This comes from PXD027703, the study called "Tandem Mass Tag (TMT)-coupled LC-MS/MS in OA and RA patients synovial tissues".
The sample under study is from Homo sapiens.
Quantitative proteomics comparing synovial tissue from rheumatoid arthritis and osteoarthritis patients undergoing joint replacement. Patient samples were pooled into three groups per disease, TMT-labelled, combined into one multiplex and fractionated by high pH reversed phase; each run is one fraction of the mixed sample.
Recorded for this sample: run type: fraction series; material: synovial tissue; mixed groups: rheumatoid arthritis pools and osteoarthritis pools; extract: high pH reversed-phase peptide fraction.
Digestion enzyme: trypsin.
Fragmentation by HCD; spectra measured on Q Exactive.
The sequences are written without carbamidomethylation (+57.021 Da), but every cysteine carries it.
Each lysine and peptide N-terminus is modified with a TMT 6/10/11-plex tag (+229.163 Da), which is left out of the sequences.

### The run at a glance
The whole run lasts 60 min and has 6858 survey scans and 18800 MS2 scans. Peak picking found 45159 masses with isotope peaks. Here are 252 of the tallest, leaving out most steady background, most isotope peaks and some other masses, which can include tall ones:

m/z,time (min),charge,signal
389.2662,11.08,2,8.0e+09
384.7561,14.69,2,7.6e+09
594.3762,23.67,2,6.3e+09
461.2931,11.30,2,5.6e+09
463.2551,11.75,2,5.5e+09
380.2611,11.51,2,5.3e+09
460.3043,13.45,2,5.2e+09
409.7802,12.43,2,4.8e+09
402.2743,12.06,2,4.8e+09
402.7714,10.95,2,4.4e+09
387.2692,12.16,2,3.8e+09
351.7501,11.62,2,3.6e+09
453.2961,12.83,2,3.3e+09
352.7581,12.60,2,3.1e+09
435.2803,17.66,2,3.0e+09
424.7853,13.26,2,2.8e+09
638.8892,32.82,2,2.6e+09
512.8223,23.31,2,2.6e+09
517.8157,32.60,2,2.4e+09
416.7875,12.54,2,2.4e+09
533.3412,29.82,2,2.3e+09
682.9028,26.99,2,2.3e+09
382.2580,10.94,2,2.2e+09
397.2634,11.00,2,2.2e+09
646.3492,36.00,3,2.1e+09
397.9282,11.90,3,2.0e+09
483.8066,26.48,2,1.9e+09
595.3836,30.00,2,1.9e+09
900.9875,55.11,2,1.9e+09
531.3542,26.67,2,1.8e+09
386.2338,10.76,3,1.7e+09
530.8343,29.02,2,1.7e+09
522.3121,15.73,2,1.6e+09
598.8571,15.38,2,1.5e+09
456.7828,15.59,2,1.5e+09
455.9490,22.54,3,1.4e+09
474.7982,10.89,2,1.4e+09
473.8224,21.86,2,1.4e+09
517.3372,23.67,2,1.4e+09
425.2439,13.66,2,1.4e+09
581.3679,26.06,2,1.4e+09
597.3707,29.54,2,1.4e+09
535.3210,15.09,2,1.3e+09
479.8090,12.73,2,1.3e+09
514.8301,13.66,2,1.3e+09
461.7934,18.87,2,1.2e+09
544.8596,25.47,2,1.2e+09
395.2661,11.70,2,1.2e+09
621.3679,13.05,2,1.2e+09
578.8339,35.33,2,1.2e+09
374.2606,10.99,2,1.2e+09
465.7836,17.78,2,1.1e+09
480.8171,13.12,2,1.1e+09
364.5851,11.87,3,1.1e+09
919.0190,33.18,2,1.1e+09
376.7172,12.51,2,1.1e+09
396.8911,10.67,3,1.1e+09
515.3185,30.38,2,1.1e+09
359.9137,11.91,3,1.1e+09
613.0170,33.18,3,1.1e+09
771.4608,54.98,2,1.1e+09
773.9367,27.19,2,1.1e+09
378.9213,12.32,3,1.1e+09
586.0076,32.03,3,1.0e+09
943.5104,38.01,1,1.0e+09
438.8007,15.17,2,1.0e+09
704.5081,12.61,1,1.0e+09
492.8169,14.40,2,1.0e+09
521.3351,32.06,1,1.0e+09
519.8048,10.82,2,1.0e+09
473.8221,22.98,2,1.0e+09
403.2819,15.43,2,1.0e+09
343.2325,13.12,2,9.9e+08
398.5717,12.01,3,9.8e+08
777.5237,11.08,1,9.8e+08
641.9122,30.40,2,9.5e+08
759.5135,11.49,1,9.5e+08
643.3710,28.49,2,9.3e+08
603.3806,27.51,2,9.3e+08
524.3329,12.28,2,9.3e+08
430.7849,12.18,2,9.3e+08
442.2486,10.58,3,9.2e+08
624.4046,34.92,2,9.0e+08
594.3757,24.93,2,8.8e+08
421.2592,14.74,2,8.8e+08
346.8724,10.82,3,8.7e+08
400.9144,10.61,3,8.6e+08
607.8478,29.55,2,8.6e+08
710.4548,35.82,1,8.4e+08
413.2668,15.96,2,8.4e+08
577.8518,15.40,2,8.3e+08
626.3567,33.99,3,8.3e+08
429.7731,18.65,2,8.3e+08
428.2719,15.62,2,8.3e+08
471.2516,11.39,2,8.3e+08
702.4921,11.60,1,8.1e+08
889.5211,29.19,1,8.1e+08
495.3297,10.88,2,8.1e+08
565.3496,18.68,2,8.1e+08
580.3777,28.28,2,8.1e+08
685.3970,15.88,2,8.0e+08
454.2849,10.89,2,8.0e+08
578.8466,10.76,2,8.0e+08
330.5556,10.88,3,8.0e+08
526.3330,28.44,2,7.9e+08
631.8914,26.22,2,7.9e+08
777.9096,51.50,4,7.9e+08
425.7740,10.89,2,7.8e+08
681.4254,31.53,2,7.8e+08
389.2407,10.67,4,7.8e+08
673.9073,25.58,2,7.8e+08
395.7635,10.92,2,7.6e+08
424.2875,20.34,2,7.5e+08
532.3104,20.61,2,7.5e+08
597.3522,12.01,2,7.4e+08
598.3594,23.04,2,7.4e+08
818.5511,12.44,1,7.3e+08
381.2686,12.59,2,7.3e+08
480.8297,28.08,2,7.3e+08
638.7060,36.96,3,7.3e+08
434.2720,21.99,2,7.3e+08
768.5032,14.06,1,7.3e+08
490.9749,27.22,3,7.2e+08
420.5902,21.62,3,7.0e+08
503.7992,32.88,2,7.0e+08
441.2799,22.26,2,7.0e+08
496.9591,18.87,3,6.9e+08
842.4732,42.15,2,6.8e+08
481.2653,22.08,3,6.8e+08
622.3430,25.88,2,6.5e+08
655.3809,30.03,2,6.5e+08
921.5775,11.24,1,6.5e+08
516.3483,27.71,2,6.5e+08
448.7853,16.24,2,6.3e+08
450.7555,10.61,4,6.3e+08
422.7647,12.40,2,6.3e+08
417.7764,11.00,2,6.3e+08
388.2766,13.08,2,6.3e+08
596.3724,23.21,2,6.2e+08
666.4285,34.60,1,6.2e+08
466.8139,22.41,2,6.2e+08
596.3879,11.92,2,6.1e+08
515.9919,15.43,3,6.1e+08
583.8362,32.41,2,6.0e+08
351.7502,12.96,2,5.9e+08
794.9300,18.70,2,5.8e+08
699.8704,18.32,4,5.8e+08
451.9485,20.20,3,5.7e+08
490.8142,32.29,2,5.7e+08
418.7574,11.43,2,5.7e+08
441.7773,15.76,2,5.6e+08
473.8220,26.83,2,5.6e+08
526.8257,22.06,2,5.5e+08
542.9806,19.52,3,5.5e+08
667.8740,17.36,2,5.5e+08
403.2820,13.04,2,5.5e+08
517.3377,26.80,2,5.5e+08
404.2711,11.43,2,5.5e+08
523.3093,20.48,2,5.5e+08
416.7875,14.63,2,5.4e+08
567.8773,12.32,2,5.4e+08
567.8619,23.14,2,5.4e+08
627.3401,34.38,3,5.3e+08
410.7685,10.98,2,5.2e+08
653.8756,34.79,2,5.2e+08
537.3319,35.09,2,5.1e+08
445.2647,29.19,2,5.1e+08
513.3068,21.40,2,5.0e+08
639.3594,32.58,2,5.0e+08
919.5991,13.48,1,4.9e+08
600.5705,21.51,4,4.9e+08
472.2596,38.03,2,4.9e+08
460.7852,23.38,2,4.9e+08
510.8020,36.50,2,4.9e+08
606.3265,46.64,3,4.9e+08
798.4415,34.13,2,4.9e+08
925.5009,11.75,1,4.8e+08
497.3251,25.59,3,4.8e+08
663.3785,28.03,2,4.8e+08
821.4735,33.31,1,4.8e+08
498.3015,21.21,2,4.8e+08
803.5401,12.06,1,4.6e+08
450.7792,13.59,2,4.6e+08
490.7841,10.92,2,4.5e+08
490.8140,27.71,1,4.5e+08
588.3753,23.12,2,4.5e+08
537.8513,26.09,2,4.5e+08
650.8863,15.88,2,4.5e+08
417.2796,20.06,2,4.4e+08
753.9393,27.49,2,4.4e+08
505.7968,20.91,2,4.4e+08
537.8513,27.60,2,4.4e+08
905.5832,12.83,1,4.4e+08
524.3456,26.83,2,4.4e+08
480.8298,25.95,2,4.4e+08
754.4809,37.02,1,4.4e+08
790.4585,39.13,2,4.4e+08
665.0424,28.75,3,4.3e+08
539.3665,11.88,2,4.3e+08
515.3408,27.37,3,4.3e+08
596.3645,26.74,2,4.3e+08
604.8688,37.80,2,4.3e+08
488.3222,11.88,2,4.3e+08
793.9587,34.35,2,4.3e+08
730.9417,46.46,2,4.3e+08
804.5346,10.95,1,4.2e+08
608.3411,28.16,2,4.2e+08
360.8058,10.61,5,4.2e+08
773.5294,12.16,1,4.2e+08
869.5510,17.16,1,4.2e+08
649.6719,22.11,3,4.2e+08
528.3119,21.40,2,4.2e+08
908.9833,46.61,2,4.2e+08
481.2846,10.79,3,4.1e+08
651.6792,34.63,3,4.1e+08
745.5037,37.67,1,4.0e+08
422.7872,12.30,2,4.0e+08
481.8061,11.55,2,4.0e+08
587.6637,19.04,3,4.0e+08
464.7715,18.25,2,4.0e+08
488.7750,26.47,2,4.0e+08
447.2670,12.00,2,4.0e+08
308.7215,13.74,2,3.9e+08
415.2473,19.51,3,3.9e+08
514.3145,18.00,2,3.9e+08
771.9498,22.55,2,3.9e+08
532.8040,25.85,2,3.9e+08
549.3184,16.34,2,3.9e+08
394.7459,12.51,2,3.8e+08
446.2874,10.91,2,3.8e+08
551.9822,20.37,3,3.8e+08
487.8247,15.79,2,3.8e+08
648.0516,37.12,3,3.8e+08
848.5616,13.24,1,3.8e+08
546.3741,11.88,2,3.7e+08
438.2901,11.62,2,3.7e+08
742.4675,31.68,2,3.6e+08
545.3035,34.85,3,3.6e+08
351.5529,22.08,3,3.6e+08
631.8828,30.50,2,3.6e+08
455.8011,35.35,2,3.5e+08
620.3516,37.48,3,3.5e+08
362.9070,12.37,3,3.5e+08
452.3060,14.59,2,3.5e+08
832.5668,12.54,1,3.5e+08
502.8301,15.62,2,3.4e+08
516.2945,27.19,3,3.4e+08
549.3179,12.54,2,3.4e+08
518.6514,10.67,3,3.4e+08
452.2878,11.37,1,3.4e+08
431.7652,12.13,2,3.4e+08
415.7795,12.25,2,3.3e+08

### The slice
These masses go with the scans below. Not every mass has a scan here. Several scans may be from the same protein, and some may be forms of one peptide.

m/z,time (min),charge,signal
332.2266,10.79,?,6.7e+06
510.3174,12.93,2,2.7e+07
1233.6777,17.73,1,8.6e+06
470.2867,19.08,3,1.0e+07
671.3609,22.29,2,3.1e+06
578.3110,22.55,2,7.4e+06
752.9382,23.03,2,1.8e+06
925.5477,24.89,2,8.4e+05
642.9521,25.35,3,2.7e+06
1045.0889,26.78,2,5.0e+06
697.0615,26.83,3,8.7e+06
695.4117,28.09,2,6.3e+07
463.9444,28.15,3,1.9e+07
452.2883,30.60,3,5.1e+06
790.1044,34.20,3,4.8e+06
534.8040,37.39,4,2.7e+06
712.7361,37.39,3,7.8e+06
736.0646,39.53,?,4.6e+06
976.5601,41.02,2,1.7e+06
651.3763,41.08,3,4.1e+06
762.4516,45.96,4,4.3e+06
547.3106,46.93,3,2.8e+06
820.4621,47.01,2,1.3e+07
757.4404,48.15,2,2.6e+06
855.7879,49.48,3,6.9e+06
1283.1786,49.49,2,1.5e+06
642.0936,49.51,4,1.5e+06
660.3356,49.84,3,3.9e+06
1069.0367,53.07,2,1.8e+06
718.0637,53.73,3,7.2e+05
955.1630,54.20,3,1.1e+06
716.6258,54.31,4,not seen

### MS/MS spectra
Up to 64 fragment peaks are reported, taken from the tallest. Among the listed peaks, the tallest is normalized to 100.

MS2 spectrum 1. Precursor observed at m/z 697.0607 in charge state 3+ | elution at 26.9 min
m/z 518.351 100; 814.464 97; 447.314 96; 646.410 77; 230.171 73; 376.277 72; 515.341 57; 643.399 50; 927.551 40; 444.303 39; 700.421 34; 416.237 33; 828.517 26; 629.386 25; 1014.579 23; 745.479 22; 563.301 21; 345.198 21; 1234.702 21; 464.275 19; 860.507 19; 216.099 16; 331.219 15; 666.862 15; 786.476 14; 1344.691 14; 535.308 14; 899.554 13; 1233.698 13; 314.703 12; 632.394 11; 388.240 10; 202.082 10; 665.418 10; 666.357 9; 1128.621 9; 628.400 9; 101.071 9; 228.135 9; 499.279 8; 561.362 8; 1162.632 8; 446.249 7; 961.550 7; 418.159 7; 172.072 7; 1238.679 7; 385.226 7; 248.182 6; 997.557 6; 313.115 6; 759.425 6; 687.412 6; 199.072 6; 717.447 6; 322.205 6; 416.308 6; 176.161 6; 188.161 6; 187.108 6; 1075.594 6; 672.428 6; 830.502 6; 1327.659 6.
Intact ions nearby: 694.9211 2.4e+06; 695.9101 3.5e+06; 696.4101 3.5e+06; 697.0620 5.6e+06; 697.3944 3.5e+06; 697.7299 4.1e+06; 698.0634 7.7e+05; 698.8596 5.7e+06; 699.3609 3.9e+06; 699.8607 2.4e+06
First choice: TIAQGNLSNTDVQAAK - 0.99
Source protein: Cytochrome b-c1 complex subunit 2, mitochondrial (UQCRC2, P22695)
Explained peaks:
ion	m/z
y3	518.35
b6	814.46
y2	447.31
y4	646.41
cleaved tag	230.17
y1	376.28
b3	515.34
b4	643.40
b7	927.55
b2	444.30
b5	700.42
y4-NH3	629.39
b8	1014.58
y5	745.48
y6	860.51
int. NT	216.10
b1	331.22
b11	1344.69
a7	899.55
int. SN	202.08
b9	1128.62
y4-H2O	628.40
Imm-Q	101.07
int. NL	228.14
y9	1162.63
y7	961.55
int. SNTD	418.16
int. GN	172.07
b8-NH3	997.56
a2	416.31
y8	1075.59
a5	672.43
Likely co-fragmented peptide: DAFPVAGQK, 2+, precursor 695.91. Ions: b2 416.24, b3 563.30, y4 632.39, b5 759.43, y6 828.52

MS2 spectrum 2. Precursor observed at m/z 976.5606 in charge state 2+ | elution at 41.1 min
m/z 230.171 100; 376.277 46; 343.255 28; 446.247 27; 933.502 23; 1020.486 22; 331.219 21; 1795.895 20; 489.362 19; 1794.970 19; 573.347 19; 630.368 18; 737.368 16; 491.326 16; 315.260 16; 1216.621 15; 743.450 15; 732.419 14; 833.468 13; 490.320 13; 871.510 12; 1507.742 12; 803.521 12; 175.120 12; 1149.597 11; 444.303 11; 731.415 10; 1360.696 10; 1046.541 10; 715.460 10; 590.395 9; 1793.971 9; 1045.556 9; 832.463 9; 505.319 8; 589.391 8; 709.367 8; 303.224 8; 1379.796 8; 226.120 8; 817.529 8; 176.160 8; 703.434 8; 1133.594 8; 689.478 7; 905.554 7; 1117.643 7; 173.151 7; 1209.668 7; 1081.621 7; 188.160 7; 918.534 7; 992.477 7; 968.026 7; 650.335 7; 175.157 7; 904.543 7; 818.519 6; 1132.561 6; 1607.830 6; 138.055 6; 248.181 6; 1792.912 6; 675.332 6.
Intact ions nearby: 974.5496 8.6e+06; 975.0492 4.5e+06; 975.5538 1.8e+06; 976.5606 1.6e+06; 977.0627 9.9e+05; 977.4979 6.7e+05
First choice: TLEGIQYDNSILK - 0.99
Source protein: Isoform 4 of Inhibitor of nuclear factor kappa-B kinase-interacting protein (IKBIP, Q70UQ0-4)
Explained peaks:
ion	m/z
cleaved tag	230.17
y1	376.28
b1	331.22
y2	489.36
b3	573.35
b4	630.37
b5	743.45
b6	871.51
y5	803.52
b8	1149.60
b2	444.30
a5	715.46
a1	303.22
y4	689.48
y8	1209.67
y7	1081.62
b8-NH3	1132.56

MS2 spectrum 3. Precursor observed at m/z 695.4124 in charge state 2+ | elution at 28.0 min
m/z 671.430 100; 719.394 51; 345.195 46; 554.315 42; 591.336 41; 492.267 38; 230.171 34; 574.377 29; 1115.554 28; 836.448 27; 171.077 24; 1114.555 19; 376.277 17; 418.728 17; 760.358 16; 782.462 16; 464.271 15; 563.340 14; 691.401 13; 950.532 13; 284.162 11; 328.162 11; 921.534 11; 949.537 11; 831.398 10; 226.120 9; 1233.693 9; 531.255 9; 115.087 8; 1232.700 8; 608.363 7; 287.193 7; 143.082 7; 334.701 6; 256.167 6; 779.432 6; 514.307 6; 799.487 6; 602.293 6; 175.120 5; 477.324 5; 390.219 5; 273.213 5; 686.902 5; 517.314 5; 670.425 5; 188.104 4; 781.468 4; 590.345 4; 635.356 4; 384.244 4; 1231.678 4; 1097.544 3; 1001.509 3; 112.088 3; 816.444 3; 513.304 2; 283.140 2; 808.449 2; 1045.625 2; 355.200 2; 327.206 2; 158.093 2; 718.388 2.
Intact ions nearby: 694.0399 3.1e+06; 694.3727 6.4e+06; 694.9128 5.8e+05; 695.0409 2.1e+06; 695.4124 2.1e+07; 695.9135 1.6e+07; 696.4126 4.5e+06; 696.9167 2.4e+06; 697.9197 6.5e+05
First choice: DFVQPPTK - 0.99
Source protein: Kininogen-1 (KNG1, P01042)
Explained peaks:
ion	m/z
y4	671.43
b4	719.39
b1	345.20
b3	591.34
b2	492.27
cleaved tag	230.17
y3	574.38
y1	376.28
y5-NH3	782.46
a2	464.27
a3	563.34
a4	691.40
int. QP	226.12
y7-H2O++	514.31
y5	799.49
y2	477.32
precursor-NH3++	686.90
b5	816.44
y7	1045.63

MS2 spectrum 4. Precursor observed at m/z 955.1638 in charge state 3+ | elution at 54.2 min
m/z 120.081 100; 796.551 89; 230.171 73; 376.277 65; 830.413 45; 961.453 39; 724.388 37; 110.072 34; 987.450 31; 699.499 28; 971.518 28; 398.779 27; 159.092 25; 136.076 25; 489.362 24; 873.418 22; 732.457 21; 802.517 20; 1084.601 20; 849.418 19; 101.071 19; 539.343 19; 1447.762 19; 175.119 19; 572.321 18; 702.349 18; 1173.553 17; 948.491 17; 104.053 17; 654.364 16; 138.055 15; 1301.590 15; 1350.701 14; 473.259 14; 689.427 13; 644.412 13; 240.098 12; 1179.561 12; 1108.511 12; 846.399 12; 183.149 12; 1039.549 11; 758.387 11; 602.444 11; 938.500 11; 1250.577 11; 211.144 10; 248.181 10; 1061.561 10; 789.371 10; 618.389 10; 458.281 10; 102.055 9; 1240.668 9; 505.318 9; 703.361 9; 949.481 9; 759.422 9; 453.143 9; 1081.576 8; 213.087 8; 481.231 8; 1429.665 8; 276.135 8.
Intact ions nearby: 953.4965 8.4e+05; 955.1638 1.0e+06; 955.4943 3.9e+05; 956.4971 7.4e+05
First choice: DQVGEDNWQQFSEQFPPLLK - 0.99
Source protein: Transportin-2 (TNPO2, O14787)
Explained peaks:
ion	m/z
Imm-F	120.08
y5	796.55
cleaved tag	230.17
y1	376.28
b7	987.45
y4	699.50
y5++	398.78
Imm-W	159.09
y2	489.36
b6	873.42
Imm-Q	101.07
b3	572.32
b8	1173.55
b9	1301.59
b2	473.26
b5	758.39
y3	602.44
Imm-E	102.06
precursor-NH3+++	949.48
b10	1429.67

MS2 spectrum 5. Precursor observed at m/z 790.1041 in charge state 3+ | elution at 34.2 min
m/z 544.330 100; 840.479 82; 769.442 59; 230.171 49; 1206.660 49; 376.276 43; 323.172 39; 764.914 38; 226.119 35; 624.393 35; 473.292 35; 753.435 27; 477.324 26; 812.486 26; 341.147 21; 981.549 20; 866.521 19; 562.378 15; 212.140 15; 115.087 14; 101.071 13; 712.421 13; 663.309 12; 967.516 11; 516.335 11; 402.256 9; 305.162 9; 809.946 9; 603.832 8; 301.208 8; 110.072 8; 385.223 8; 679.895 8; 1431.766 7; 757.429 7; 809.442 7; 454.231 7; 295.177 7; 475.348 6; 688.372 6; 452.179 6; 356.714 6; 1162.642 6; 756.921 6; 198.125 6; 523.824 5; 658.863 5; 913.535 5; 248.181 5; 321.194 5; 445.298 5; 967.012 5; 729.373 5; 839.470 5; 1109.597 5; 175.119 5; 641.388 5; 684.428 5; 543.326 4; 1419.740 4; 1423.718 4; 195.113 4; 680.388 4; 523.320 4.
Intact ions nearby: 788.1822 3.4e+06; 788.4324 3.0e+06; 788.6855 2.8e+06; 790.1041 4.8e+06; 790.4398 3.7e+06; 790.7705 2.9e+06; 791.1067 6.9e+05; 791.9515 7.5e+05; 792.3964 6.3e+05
First choice: ATAAPAGAPPQPQDLEFTK - 0.99
Source protein: Cytochrome b-c1 complex subunit 2, mitochondrial (UQCRC2, P22695)
Explained peaks:
ion	m/z
b4	544.33
b8	840.48
b7	769.44
cleaved tag	230.17
y8	1206.66
y1	376.28
int. PPQ	323.17
y11++	764.91
int. PQ	226.12
y3	624.39
b3	473.29
y4	753.44
y2	477.32
a8	812.49
int. PQD	341.15
y6	981.55
y5	866.52
Imm-Q	101.07
b6	712.42
int. PPQPQD	663.31
a4	516.34
b2	402.26
y8++	603.83
b1	301.21
y10	1431.77
int. PQDL	454.23
b11	1162.64
int. PQ-CO	198.13
y9-H2O++	658.86
a3	445.30
y7	1109.60
b5	641.39
a6	684.43
int. PP	195.11

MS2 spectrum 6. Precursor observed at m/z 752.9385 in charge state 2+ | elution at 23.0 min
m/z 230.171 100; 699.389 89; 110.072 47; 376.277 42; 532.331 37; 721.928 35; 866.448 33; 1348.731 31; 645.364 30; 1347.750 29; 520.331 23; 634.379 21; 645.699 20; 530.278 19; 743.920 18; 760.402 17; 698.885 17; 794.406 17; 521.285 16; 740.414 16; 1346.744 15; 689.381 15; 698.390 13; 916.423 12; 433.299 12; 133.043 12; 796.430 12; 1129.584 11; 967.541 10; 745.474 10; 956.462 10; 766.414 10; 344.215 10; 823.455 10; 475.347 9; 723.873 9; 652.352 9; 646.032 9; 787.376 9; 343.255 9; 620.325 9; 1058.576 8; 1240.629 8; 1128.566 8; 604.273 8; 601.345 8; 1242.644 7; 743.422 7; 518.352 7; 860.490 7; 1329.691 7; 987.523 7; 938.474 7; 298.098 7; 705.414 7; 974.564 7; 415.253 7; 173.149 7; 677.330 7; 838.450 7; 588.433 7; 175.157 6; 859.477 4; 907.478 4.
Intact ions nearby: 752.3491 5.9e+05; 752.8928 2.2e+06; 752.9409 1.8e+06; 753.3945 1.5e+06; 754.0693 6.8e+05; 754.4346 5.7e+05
Compared with scan 1, this peptide measures about 584.30 Da lighter. The peaks in common include scan 1's y1, y3, y5 and y6. Shifted by that mass: scan 1's b7 to 343.26 (b1 here), b11 to 760.40 (b5 here).
First choice: LSNTDVQAAK - 0.99
Source protein: Cytochrome b-c1 complex subunit 2, mitochondrial (UQCRC2, P22695)
Explained peaks:
ion	m/z
cleaved tag	230.17
y1	376.28
b4	645.36
precursor-H2O++	743.92
b5	760.40
b9	1129.58
y5	745.47
b1	343.26
b8	1058.58
y3	518.35
y6	860.49
b7	987.52
b6	859.48

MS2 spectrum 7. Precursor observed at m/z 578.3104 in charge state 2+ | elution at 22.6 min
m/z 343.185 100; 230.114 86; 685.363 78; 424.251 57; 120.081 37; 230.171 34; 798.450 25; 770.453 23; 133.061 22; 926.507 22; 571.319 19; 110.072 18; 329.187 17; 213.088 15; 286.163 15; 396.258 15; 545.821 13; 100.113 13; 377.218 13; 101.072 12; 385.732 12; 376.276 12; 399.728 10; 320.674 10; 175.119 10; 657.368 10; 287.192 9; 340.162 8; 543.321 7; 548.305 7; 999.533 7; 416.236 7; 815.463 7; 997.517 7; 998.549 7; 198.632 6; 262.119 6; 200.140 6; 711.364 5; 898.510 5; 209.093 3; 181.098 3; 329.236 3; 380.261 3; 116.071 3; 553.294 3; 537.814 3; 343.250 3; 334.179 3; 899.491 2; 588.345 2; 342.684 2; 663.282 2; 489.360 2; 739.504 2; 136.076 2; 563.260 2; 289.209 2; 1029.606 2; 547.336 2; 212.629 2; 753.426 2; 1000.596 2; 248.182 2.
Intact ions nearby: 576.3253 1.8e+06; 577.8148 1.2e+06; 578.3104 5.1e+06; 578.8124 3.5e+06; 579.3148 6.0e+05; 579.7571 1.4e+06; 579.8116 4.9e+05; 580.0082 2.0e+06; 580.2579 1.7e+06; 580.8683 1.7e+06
First choice: GHFNIQPN - 0.99
Source protein: NADH-cytochrome b5 reductase 1 (CYB5R1, Q9UHQ9)
Explained peaks:
ion	m/z
b4++	343.19
y2	230.11
b4	685.36
b2	424.25
Imm-F	120.08
cleaved tag	230.17
b5	798.45
a5	770.45
y1	133.06
b6	926.51
b3	571.32
Imm-H	110.07
y2-NH3	213.09
a2	396.26
Imm-Q	101.07
b5++	399.73
a4	657.37
b1	287.19
y3-H2O	340.16
a3	543.32
int. FN	262.12
a6	898.51
b4-H2O++	334.18

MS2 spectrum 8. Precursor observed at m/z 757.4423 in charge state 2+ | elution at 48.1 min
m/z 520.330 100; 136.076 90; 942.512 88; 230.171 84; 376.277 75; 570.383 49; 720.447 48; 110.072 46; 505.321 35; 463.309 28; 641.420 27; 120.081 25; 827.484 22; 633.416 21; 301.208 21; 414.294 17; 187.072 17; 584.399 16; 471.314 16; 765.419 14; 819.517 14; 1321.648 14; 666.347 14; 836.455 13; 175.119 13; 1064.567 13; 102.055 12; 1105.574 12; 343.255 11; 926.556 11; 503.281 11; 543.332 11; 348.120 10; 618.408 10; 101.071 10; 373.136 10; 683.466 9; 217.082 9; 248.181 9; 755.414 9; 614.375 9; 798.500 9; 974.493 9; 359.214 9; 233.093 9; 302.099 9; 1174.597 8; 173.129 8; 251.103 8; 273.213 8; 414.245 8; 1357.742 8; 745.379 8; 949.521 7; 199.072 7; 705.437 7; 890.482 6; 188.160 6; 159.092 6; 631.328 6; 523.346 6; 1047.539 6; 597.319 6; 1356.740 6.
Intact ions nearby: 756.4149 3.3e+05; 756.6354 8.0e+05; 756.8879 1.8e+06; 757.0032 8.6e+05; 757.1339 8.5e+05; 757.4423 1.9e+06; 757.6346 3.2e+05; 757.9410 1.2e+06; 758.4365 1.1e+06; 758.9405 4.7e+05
First choice: ALEAFETFK - 0.90
Source protein: Sorbitol dehydrogenase (SORD, Q00796)
Explained peaks:
ion	m/z
cleaved tag	230.17
y1	376.28
Imm-F	120.08
b1	301.21
b2	414.29
Imm-E	102.06
b3	543.33
b4	614.38
a1	273.21
b6	890.48
y2	523.35

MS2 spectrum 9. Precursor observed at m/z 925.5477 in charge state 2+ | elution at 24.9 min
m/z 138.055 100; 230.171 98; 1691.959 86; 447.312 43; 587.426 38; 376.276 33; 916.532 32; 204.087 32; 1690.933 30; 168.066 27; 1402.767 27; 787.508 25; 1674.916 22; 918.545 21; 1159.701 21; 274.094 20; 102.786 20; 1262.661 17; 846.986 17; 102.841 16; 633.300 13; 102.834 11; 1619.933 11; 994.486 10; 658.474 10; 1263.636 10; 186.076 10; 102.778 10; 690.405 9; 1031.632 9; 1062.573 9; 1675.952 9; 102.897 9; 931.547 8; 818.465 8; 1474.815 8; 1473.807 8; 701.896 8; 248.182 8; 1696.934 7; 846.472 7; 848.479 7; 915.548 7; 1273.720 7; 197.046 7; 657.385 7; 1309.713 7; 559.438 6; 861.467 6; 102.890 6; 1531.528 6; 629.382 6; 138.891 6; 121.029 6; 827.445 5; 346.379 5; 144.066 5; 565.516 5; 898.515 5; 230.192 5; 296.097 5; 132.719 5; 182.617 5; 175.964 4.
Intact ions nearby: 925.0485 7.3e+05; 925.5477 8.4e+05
First choice: KAEMLQNEAK as its M+1 isotope - 0.99
Source protein: Laminin subunit beta-1 (LAMB1, P07942)
Explained peaks:
ion	m/z
cleaved tag	230.17
y2	447.31
b1	587.43
y1	376.28
precursor-NH3++	916.53
b8	1402.77
b3	787.51
b4	918.55
b6	1159.70
y9	1262.66
b2	658.47
y4	690.41
b5	1031.63
y7	1062.57
y6	931.55
y5	818.47
b9 iso1	1474.82
b9	1473.81
b8++	701.90
b7	1273.72
a1	559.44

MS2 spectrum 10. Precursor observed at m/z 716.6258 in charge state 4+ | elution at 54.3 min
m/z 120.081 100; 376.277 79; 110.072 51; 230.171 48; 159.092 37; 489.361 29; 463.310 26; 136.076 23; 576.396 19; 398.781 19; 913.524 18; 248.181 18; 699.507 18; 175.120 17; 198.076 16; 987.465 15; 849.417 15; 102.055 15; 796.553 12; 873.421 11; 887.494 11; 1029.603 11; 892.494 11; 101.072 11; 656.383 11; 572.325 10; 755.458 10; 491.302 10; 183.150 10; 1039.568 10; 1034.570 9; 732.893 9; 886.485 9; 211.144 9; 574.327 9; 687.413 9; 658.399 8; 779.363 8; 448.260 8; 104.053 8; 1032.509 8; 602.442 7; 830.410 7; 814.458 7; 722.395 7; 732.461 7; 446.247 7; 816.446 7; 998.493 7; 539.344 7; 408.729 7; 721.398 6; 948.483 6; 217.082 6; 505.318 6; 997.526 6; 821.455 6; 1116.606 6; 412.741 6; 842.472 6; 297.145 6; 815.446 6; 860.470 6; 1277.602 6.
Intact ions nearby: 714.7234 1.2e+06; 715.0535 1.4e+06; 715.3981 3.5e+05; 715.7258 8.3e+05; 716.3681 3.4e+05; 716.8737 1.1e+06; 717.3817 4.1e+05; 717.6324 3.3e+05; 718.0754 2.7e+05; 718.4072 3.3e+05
Same neutral mass as scan 4, in a different charge state and at about the same time. Shared peaks include scan 4's b6, b7, y1, y2, y3, y4, y5 and y5++.
First choice: DQVGEDNWQQFSEQFPPLLK - 0.90
Source protein: Transportin-2 (TNPO2, O14787)
Explained peaks:
ion	m/z
Imm-F	120.08
y1	376.28
cleaved tag	230.17
Imm-W	159.09
y2	489.36
y5++	398.78
y4	699.51
b7	987.47
Imm-E	102.06
y5	796.55
b6	873.42
Imm-Q	101.07
b3	572.33
y3	602.44

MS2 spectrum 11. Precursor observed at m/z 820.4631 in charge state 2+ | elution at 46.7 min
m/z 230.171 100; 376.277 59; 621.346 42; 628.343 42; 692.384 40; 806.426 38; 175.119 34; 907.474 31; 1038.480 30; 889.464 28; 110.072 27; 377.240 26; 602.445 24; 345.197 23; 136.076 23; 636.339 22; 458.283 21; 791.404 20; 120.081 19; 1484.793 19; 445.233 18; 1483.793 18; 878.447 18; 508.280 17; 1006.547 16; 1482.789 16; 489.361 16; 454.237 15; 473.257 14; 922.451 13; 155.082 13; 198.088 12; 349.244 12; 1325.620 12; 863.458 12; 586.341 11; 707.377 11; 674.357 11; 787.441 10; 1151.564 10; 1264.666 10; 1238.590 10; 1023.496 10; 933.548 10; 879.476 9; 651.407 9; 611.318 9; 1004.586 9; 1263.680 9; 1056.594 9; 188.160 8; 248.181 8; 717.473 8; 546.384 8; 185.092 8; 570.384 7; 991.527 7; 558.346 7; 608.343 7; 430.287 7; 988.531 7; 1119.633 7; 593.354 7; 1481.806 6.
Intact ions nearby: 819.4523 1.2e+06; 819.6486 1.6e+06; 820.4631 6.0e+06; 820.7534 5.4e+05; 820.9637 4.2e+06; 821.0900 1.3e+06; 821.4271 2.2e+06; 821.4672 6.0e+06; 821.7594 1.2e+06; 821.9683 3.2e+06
First choice: FMQASEDLLK - 0.99
Source protein: a variant or close relative of Putative nucleoside diphosphate kinase (NME2P1, O60361)
Explained peaks:
ion	m/z
cleaved tag	230.17
y1	376.28
b7	1038.48
b1	377.24
y3	602.45
b3	636.34
Imm-F	120.08
b2	508.28
y2	489.36
a1	349.24
b4	707.38
b8	1151.56
y6	933.55
y7	1004.59
y9	1263.68
y4	717.47
a3	608.34

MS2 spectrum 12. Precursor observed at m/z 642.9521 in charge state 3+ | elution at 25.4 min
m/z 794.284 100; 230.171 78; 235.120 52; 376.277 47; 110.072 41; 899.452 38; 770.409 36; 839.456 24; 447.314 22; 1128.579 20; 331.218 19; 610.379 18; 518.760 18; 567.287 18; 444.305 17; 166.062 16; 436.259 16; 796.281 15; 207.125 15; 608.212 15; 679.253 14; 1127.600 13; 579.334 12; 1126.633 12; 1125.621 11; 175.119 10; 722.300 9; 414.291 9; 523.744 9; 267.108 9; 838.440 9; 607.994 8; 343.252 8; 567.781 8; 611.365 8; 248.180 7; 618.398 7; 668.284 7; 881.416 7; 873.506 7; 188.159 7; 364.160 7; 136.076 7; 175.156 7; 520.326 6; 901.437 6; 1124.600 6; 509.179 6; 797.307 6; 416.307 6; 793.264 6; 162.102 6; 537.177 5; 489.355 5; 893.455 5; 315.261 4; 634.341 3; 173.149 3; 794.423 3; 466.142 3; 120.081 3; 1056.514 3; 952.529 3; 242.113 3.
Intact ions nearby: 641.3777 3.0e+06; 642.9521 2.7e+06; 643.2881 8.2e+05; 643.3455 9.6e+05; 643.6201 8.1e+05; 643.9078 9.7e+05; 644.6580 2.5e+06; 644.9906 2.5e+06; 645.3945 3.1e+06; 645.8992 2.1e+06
First choice: unidentified

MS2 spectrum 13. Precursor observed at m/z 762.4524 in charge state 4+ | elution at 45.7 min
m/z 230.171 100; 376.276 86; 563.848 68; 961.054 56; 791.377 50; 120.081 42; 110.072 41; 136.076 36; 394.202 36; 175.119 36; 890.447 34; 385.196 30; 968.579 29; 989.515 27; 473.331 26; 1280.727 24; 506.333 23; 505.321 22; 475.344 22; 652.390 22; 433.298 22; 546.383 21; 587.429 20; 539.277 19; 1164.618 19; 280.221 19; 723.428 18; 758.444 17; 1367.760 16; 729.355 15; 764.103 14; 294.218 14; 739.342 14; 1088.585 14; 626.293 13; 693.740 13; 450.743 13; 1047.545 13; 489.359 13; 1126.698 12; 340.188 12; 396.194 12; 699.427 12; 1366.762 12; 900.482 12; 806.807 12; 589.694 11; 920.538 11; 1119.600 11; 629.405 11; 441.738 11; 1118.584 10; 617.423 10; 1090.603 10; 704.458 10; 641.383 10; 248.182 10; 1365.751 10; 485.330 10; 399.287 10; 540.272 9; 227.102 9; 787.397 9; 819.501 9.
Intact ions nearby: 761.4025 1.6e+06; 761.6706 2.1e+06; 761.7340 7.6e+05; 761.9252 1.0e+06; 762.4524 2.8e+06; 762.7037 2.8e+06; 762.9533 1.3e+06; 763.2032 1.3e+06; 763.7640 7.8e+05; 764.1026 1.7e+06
First choice: KPLVDDPGEKPSQPIEVLLER - 0.99
Source protein: Vinexin (SORBS3, O60504)
Explained peaks:
ion	m/z
cleaved tag	230.17
b6++	563.85
y15++	961.05
y1	175.12
y8	968.58
y11	1280.73
b5++	506.33
b1	587.43
y6	758.44
b1++	294.22
b13+++	693.74
b6	1126.70
int. PIE	340.19
b16+++	806.81
b10+++	589.69
y5	629.41
int. PGEK	641.38
b3++	399.29
y12++	819.50
Likely co-fragmented peptide: DGHFTLFAPTNEAFEK, 3+, precursor 761.40. Ions: y1 376.28, y2 505.32, b3 539.28, y3 652.39, y4 723.43, b5 787.40, b6 900.48, b7 1047.55, b8 1118.58, y8 1164.62

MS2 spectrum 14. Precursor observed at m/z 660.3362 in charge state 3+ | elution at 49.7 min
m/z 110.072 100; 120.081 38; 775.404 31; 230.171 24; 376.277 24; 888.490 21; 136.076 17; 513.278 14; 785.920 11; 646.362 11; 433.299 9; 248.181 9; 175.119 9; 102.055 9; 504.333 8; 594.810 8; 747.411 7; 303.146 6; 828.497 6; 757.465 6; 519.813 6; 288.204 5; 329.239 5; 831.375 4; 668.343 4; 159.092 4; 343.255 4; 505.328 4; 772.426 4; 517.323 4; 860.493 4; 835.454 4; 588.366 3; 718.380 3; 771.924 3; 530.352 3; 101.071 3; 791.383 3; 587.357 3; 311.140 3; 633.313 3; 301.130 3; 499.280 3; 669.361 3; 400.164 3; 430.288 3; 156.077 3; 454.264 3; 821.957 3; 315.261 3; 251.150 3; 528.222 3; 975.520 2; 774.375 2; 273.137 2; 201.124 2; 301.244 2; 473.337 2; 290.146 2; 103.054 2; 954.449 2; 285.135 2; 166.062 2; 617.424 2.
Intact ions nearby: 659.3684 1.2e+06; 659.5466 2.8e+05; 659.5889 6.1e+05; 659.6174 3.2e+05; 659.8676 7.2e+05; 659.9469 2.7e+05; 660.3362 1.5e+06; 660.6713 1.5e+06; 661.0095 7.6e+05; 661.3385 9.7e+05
First choice: VTSEELHYFVQNHF - 0.99
Source protein: Cytochrome b-c1 complex subunit 2, mitochondrial (UQCRC2, P22695)
Explained peaks:
ion	m/z
Imm-H	110.07
Imm-F	120.08
b5	775.40
cleaved tag	230.17
b6	888.49
Imm-Y	136.08
b7++	513.28
b4	646.36
Imm-E	102.06
b8++	594.81
a5	747.41
y2	303.15
b1	329.24
b9++	668.34
b3	517.32
a6	860.49
Imm-Q	101.07
y6	791.38
int. YF	311.14
int. HY	301.13
y3-NH3	400.16
b2	430.29
int. LH	251.15
y4-NH3	528.22
int. HY-CO	273.14
a1	301.24
y7	954.45
y2-H2O	285.14

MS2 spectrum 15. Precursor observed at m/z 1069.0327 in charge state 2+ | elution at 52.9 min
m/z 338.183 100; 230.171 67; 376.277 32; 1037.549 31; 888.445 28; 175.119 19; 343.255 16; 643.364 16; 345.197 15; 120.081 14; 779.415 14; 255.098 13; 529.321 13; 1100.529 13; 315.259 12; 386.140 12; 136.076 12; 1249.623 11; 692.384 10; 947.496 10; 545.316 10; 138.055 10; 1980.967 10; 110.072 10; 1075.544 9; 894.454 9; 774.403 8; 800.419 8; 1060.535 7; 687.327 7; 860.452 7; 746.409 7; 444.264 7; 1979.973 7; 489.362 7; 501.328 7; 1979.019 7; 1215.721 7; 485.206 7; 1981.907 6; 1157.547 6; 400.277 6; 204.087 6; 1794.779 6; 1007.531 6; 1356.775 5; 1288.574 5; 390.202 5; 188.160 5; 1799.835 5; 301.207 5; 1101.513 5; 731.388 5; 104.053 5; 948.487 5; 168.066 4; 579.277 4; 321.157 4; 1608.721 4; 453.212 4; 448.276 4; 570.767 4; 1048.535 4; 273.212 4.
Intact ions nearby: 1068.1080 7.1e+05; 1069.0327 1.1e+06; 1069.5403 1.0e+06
First choice: IGENMNPDGMVALLDYR - 0.99
Source protein: Translationally-controlled tumor protein (TPT1, P13693)
Explained peaks:
ion	m/z
y2	338.18
cleaved tag	230.17
y9	1037.55
b6	888.45
y1	175.12
b1	343.26
b4	643.36
b3	529.32
b8	1100.53
a1	315.26
Imm-Y	136.08
y11	1249.62
b5	774.40
precursor-NH3++	1060.54
a6	860.45
a5	746.41
a3	501.33
b9	1157.55
b2	400.28
Imm-M	104.05
y2-NH3	321.16
y3	453.21

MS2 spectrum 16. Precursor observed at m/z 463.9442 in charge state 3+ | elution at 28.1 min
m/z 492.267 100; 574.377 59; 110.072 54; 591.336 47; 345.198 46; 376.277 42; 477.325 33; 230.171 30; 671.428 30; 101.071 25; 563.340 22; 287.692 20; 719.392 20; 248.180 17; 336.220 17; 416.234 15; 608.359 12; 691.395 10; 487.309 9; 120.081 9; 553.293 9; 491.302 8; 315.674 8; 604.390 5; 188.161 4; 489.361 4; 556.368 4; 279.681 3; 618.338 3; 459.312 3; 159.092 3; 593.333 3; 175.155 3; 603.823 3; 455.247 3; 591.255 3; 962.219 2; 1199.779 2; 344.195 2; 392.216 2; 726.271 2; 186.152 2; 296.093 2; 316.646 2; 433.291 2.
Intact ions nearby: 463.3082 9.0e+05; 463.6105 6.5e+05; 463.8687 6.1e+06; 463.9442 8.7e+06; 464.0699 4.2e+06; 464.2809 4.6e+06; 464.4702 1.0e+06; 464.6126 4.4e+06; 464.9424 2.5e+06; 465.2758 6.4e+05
The same neutral mass as scan 3, at another charge and at about the same time. Recurring here: scan 3's b1, b2, b3, b4, y1, y2, y3 and y4.
First choice: DFVQPPTK - 0.99
Source protein: Kininogen-1 (KNG1, P01042)
Explained peaks:
ion	m/z
b2	492.27
y3	574.38
b3	591.34
b1	345.20
y1	376.28
y2	477.33
cleaved tag	230.17
y4	671.43
Imm-Q	101.07
a3	563.34
y3++	287.69
b4	719.39
y4++	336.22
a4	691.40
Imm-F	120.08
y3-H2O	556.37
y2-H2O	459.31

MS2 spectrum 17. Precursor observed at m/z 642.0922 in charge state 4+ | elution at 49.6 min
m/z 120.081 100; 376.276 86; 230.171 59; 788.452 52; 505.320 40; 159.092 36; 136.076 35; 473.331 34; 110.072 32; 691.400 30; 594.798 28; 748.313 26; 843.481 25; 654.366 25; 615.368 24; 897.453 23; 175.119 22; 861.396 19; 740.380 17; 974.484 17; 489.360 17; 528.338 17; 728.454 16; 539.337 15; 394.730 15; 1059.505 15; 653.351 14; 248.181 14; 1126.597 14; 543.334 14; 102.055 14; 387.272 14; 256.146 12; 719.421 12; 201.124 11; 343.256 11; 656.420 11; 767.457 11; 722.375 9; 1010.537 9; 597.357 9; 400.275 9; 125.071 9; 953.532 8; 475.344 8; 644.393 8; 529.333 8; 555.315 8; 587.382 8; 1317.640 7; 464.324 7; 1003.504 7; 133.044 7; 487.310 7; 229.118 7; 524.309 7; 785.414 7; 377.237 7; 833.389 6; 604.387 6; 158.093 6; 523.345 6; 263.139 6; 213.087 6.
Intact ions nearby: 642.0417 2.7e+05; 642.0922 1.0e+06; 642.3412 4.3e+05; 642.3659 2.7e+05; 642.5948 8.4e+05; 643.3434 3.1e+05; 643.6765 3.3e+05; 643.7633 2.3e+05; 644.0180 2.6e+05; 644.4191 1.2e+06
First choice: LGQSLDCNAEVYVVPWEK - 0.99
Source protein: Kininogen-1 (KNG1, P01042)
Explained peaks:
ion	m/z
y1	376.28
cleaved tag	230.17
y4	788.45
y2	505.32
Imm-W	159.09
Imm-Y	136.08
y3	691.40
b6	843.48
b4	615.37
b3	528.34
b5	728.45
y4++	394.73
Imm-E	102.06
b1	343.26
b4-H2O	597.36
b2	400.28
b10	1317.64
b7	1003.50
Imm-C(cam)	133.04
y2-H2O	487.31

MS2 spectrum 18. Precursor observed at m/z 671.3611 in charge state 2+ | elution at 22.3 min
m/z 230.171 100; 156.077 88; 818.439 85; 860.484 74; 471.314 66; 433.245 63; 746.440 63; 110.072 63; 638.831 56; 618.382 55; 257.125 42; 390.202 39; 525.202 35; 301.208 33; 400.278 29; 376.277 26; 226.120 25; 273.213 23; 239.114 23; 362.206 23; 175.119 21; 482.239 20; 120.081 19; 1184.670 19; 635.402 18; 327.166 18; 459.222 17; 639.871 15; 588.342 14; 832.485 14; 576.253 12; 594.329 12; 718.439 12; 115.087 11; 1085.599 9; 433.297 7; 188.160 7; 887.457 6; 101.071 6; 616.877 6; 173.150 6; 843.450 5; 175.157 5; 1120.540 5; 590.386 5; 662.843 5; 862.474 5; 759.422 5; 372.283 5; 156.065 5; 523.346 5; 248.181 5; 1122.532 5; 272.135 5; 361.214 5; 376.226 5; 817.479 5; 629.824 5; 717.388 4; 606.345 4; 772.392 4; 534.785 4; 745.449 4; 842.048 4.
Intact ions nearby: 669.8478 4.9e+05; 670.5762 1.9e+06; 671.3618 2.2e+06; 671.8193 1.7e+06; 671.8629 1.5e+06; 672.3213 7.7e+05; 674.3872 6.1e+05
First choice: AVAFQNPQTH - 0.99
Source protein: Cytochrome b-c1 complex subunit 2, mitochondrial (UQCRC2, P22695)
Explained peaks:
ion	m/z
cleaved tag	230.17
y1	156.08
b6	860.48
b3	471.31
b5	746.44
Imm-H	110.07
b4	618.38
y2	257.13
b1	301.21
b2	400.28
int. PQ	226.12
a1	273.21
y2-H2O	239.11
y4	482.24
Imm-F	120.08
int. PQT	327.17
a6	832.49
b8	1085.60
Imm-Q	101.07
b6-NH3	843.45
a4	590.39
precursor-NH3++	662.84
a2	372.28

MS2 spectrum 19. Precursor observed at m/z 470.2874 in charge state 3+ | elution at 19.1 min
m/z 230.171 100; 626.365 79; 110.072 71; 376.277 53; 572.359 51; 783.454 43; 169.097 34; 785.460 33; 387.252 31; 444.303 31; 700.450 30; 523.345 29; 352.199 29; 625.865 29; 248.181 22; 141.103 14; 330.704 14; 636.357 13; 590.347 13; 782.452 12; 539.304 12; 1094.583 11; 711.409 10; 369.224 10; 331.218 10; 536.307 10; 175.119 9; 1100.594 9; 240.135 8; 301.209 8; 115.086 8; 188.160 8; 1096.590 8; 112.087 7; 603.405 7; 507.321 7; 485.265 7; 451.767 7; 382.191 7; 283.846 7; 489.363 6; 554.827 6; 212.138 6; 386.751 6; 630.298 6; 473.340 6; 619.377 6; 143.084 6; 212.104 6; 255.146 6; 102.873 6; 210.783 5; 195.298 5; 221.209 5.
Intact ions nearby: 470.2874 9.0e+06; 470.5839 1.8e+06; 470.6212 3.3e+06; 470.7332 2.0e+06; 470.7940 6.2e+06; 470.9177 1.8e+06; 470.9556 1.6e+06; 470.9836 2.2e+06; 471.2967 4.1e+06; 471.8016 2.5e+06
First choice: none found

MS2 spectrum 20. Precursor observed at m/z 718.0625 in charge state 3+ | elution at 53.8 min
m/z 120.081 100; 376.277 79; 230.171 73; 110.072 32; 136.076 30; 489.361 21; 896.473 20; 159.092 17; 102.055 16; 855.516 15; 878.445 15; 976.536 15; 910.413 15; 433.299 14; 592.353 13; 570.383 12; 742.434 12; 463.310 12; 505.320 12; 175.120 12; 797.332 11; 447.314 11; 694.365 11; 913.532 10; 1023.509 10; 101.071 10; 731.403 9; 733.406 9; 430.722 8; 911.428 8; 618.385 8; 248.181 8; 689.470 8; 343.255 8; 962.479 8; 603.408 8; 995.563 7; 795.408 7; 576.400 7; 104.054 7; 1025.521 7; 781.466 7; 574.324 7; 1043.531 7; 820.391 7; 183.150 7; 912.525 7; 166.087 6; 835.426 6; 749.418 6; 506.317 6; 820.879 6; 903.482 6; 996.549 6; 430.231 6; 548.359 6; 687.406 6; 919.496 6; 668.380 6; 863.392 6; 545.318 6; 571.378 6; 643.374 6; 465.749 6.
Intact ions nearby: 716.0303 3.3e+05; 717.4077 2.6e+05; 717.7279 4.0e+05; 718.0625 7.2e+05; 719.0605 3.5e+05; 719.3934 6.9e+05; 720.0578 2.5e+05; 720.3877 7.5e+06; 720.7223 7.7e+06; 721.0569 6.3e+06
First choice: DEYCILILGLDNAGK - 0.99
Source protein: ADP-ribosylation factor-related protein 1 (ARFRP1, Q13795)
Explained peaks:
ion	m/z
y1	376.28
cleaved tag	230.17
Imm-Y	136.08
Imm-E	102.06
b5	910.41
y2	433.30
b4	797.33
b6	1023.51
y5	733.41
y4	618.39

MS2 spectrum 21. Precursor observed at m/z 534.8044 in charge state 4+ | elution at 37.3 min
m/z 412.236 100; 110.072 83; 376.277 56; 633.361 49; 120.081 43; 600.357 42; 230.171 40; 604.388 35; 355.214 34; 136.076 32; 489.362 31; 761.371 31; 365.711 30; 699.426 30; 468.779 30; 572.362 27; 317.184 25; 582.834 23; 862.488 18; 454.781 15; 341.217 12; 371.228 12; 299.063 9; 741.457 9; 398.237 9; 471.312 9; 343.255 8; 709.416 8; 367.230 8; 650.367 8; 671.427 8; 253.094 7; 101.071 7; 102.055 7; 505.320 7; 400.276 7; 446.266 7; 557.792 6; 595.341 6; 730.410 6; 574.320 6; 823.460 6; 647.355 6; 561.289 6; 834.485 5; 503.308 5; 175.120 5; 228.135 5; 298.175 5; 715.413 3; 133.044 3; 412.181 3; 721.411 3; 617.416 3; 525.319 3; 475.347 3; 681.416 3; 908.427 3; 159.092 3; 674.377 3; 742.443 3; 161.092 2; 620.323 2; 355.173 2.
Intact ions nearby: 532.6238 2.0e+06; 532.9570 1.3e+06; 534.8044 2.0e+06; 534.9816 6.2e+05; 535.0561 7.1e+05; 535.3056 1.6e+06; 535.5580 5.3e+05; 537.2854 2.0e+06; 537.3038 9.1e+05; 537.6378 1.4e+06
First choice: IATGHNIIDELPPCK - 0.99
Source protein: Synaptophysin-like protein 1 (SYPL1, Q16563)
Explained peaks:
ion	m/z
b6++	412.24
Imm-H	110.07
y1	376.28
y3	633.36
cleaved tag	230.17
b5++	355.21
y4++	365.71
b7++	468.78
b4	572.36
y3++	317.18
b9++	582.83
int. NII	341.22
b1	343.26
b5	709.42
Imm-E	102.06
y4	730.41
b9-NH3++	574.32
b6	823.46
b10++	647.36
int. NI	228.14
Imm-C(cam)	133.04
b8++	525.32

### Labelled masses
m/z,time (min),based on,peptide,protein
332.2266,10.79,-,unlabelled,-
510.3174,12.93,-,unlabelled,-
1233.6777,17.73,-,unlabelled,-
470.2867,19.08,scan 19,unlabelled,-
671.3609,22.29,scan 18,AVAFQNPQTH,UQCRC2
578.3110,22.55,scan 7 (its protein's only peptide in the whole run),GHFNIQPN,CYB5R1 (rests on one peptide)
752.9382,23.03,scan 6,LSNTDVQAAK,UQCRC2
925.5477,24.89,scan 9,KAEMLQNEAK as its M+1 isotope,LAMB1
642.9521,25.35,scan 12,unlabelled,-
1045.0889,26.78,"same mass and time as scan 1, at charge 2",TIAQGNLSNTDVQAAK,UQCRC2
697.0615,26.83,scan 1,TIAQGNLSNTDVQAAK,UQCRC2
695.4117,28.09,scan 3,DFVQPPTK,KNG1
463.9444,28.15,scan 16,DFVQPPTK,KNG1
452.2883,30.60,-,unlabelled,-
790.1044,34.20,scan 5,ATAAPAGAPPQPQDLEFTK,UQCRC2
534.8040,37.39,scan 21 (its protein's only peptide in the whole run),IATGHNIIDELPPCK,SYPL1 (rests on one peptide)
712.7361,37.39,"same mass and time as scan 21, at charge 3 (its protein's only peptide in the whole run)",IATGHNIIDELPPCK,SYPL1 (rests on one peptide)
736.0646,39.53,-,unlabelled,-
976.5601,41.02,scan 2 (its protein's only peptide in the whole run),TLEGIQYDNSILK,IKBIP (rests on one peptide)
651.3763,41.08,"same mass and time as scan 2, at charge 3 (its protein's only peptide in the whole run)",TLEGIQYDNSILK,IKBIP (rests on one peptide)
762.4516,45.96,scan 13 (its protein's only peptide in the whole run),KPLVDDPGEKPSQPIEVLLER,SORBS3 (rests on one peptide)
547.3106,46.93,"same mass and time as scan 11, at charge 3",FMQASEDLLK,a variant or close relative of NME2P1
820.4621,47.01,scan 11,FMQASEDLLK,a variant or close relative of NME2P1
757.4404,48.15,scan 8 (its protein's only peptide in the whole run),ALEAFETFK,SORD (rests on one peptide)
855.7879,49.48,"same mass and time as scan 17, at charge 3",LGQSLDCNAEVYVVPWEK,KNG1
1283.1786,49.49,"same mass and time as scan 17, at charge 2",LGQSLDCNAEVYVVPWEK,KNG1
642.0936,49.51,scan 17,LGQSLDCNAEVYVVPWEK,KNG1
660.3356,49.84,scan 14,VTSEELHYFVQNHF,UQCRC2
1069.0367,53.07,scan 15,IGENMNPDGMVALLDYR,TPT1
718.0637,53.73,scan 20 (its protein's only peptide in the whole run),DEYCILILGLDNAGK,ARFRP1 (rests on one peptide)
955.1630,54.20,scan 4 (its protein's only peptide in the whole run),DQVGEDNWQQFSEQFPPLLK,TNPO2 (rests on one peptide)
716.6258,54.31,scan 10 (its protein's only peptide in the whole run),DQVGEDNWQQFSEQFPPLLK,TNPO2 (rests on one peptide)

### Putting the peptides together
- Scans 1, 5, 6, 14 and 18: 5 peptides of Cytochrome b-c1 complex subunit 2, mitochondrial (UQCRC2, P22695). These scans cover residues 24-42, 163-172, 200-213 and 360-375 of its 453 residues.
- Scans 3, 16 and 17: 2 peptides of Kininogen-1 (KNG1, P01042). These scans cover residues 255-262 and 345-362 of its 644 residues.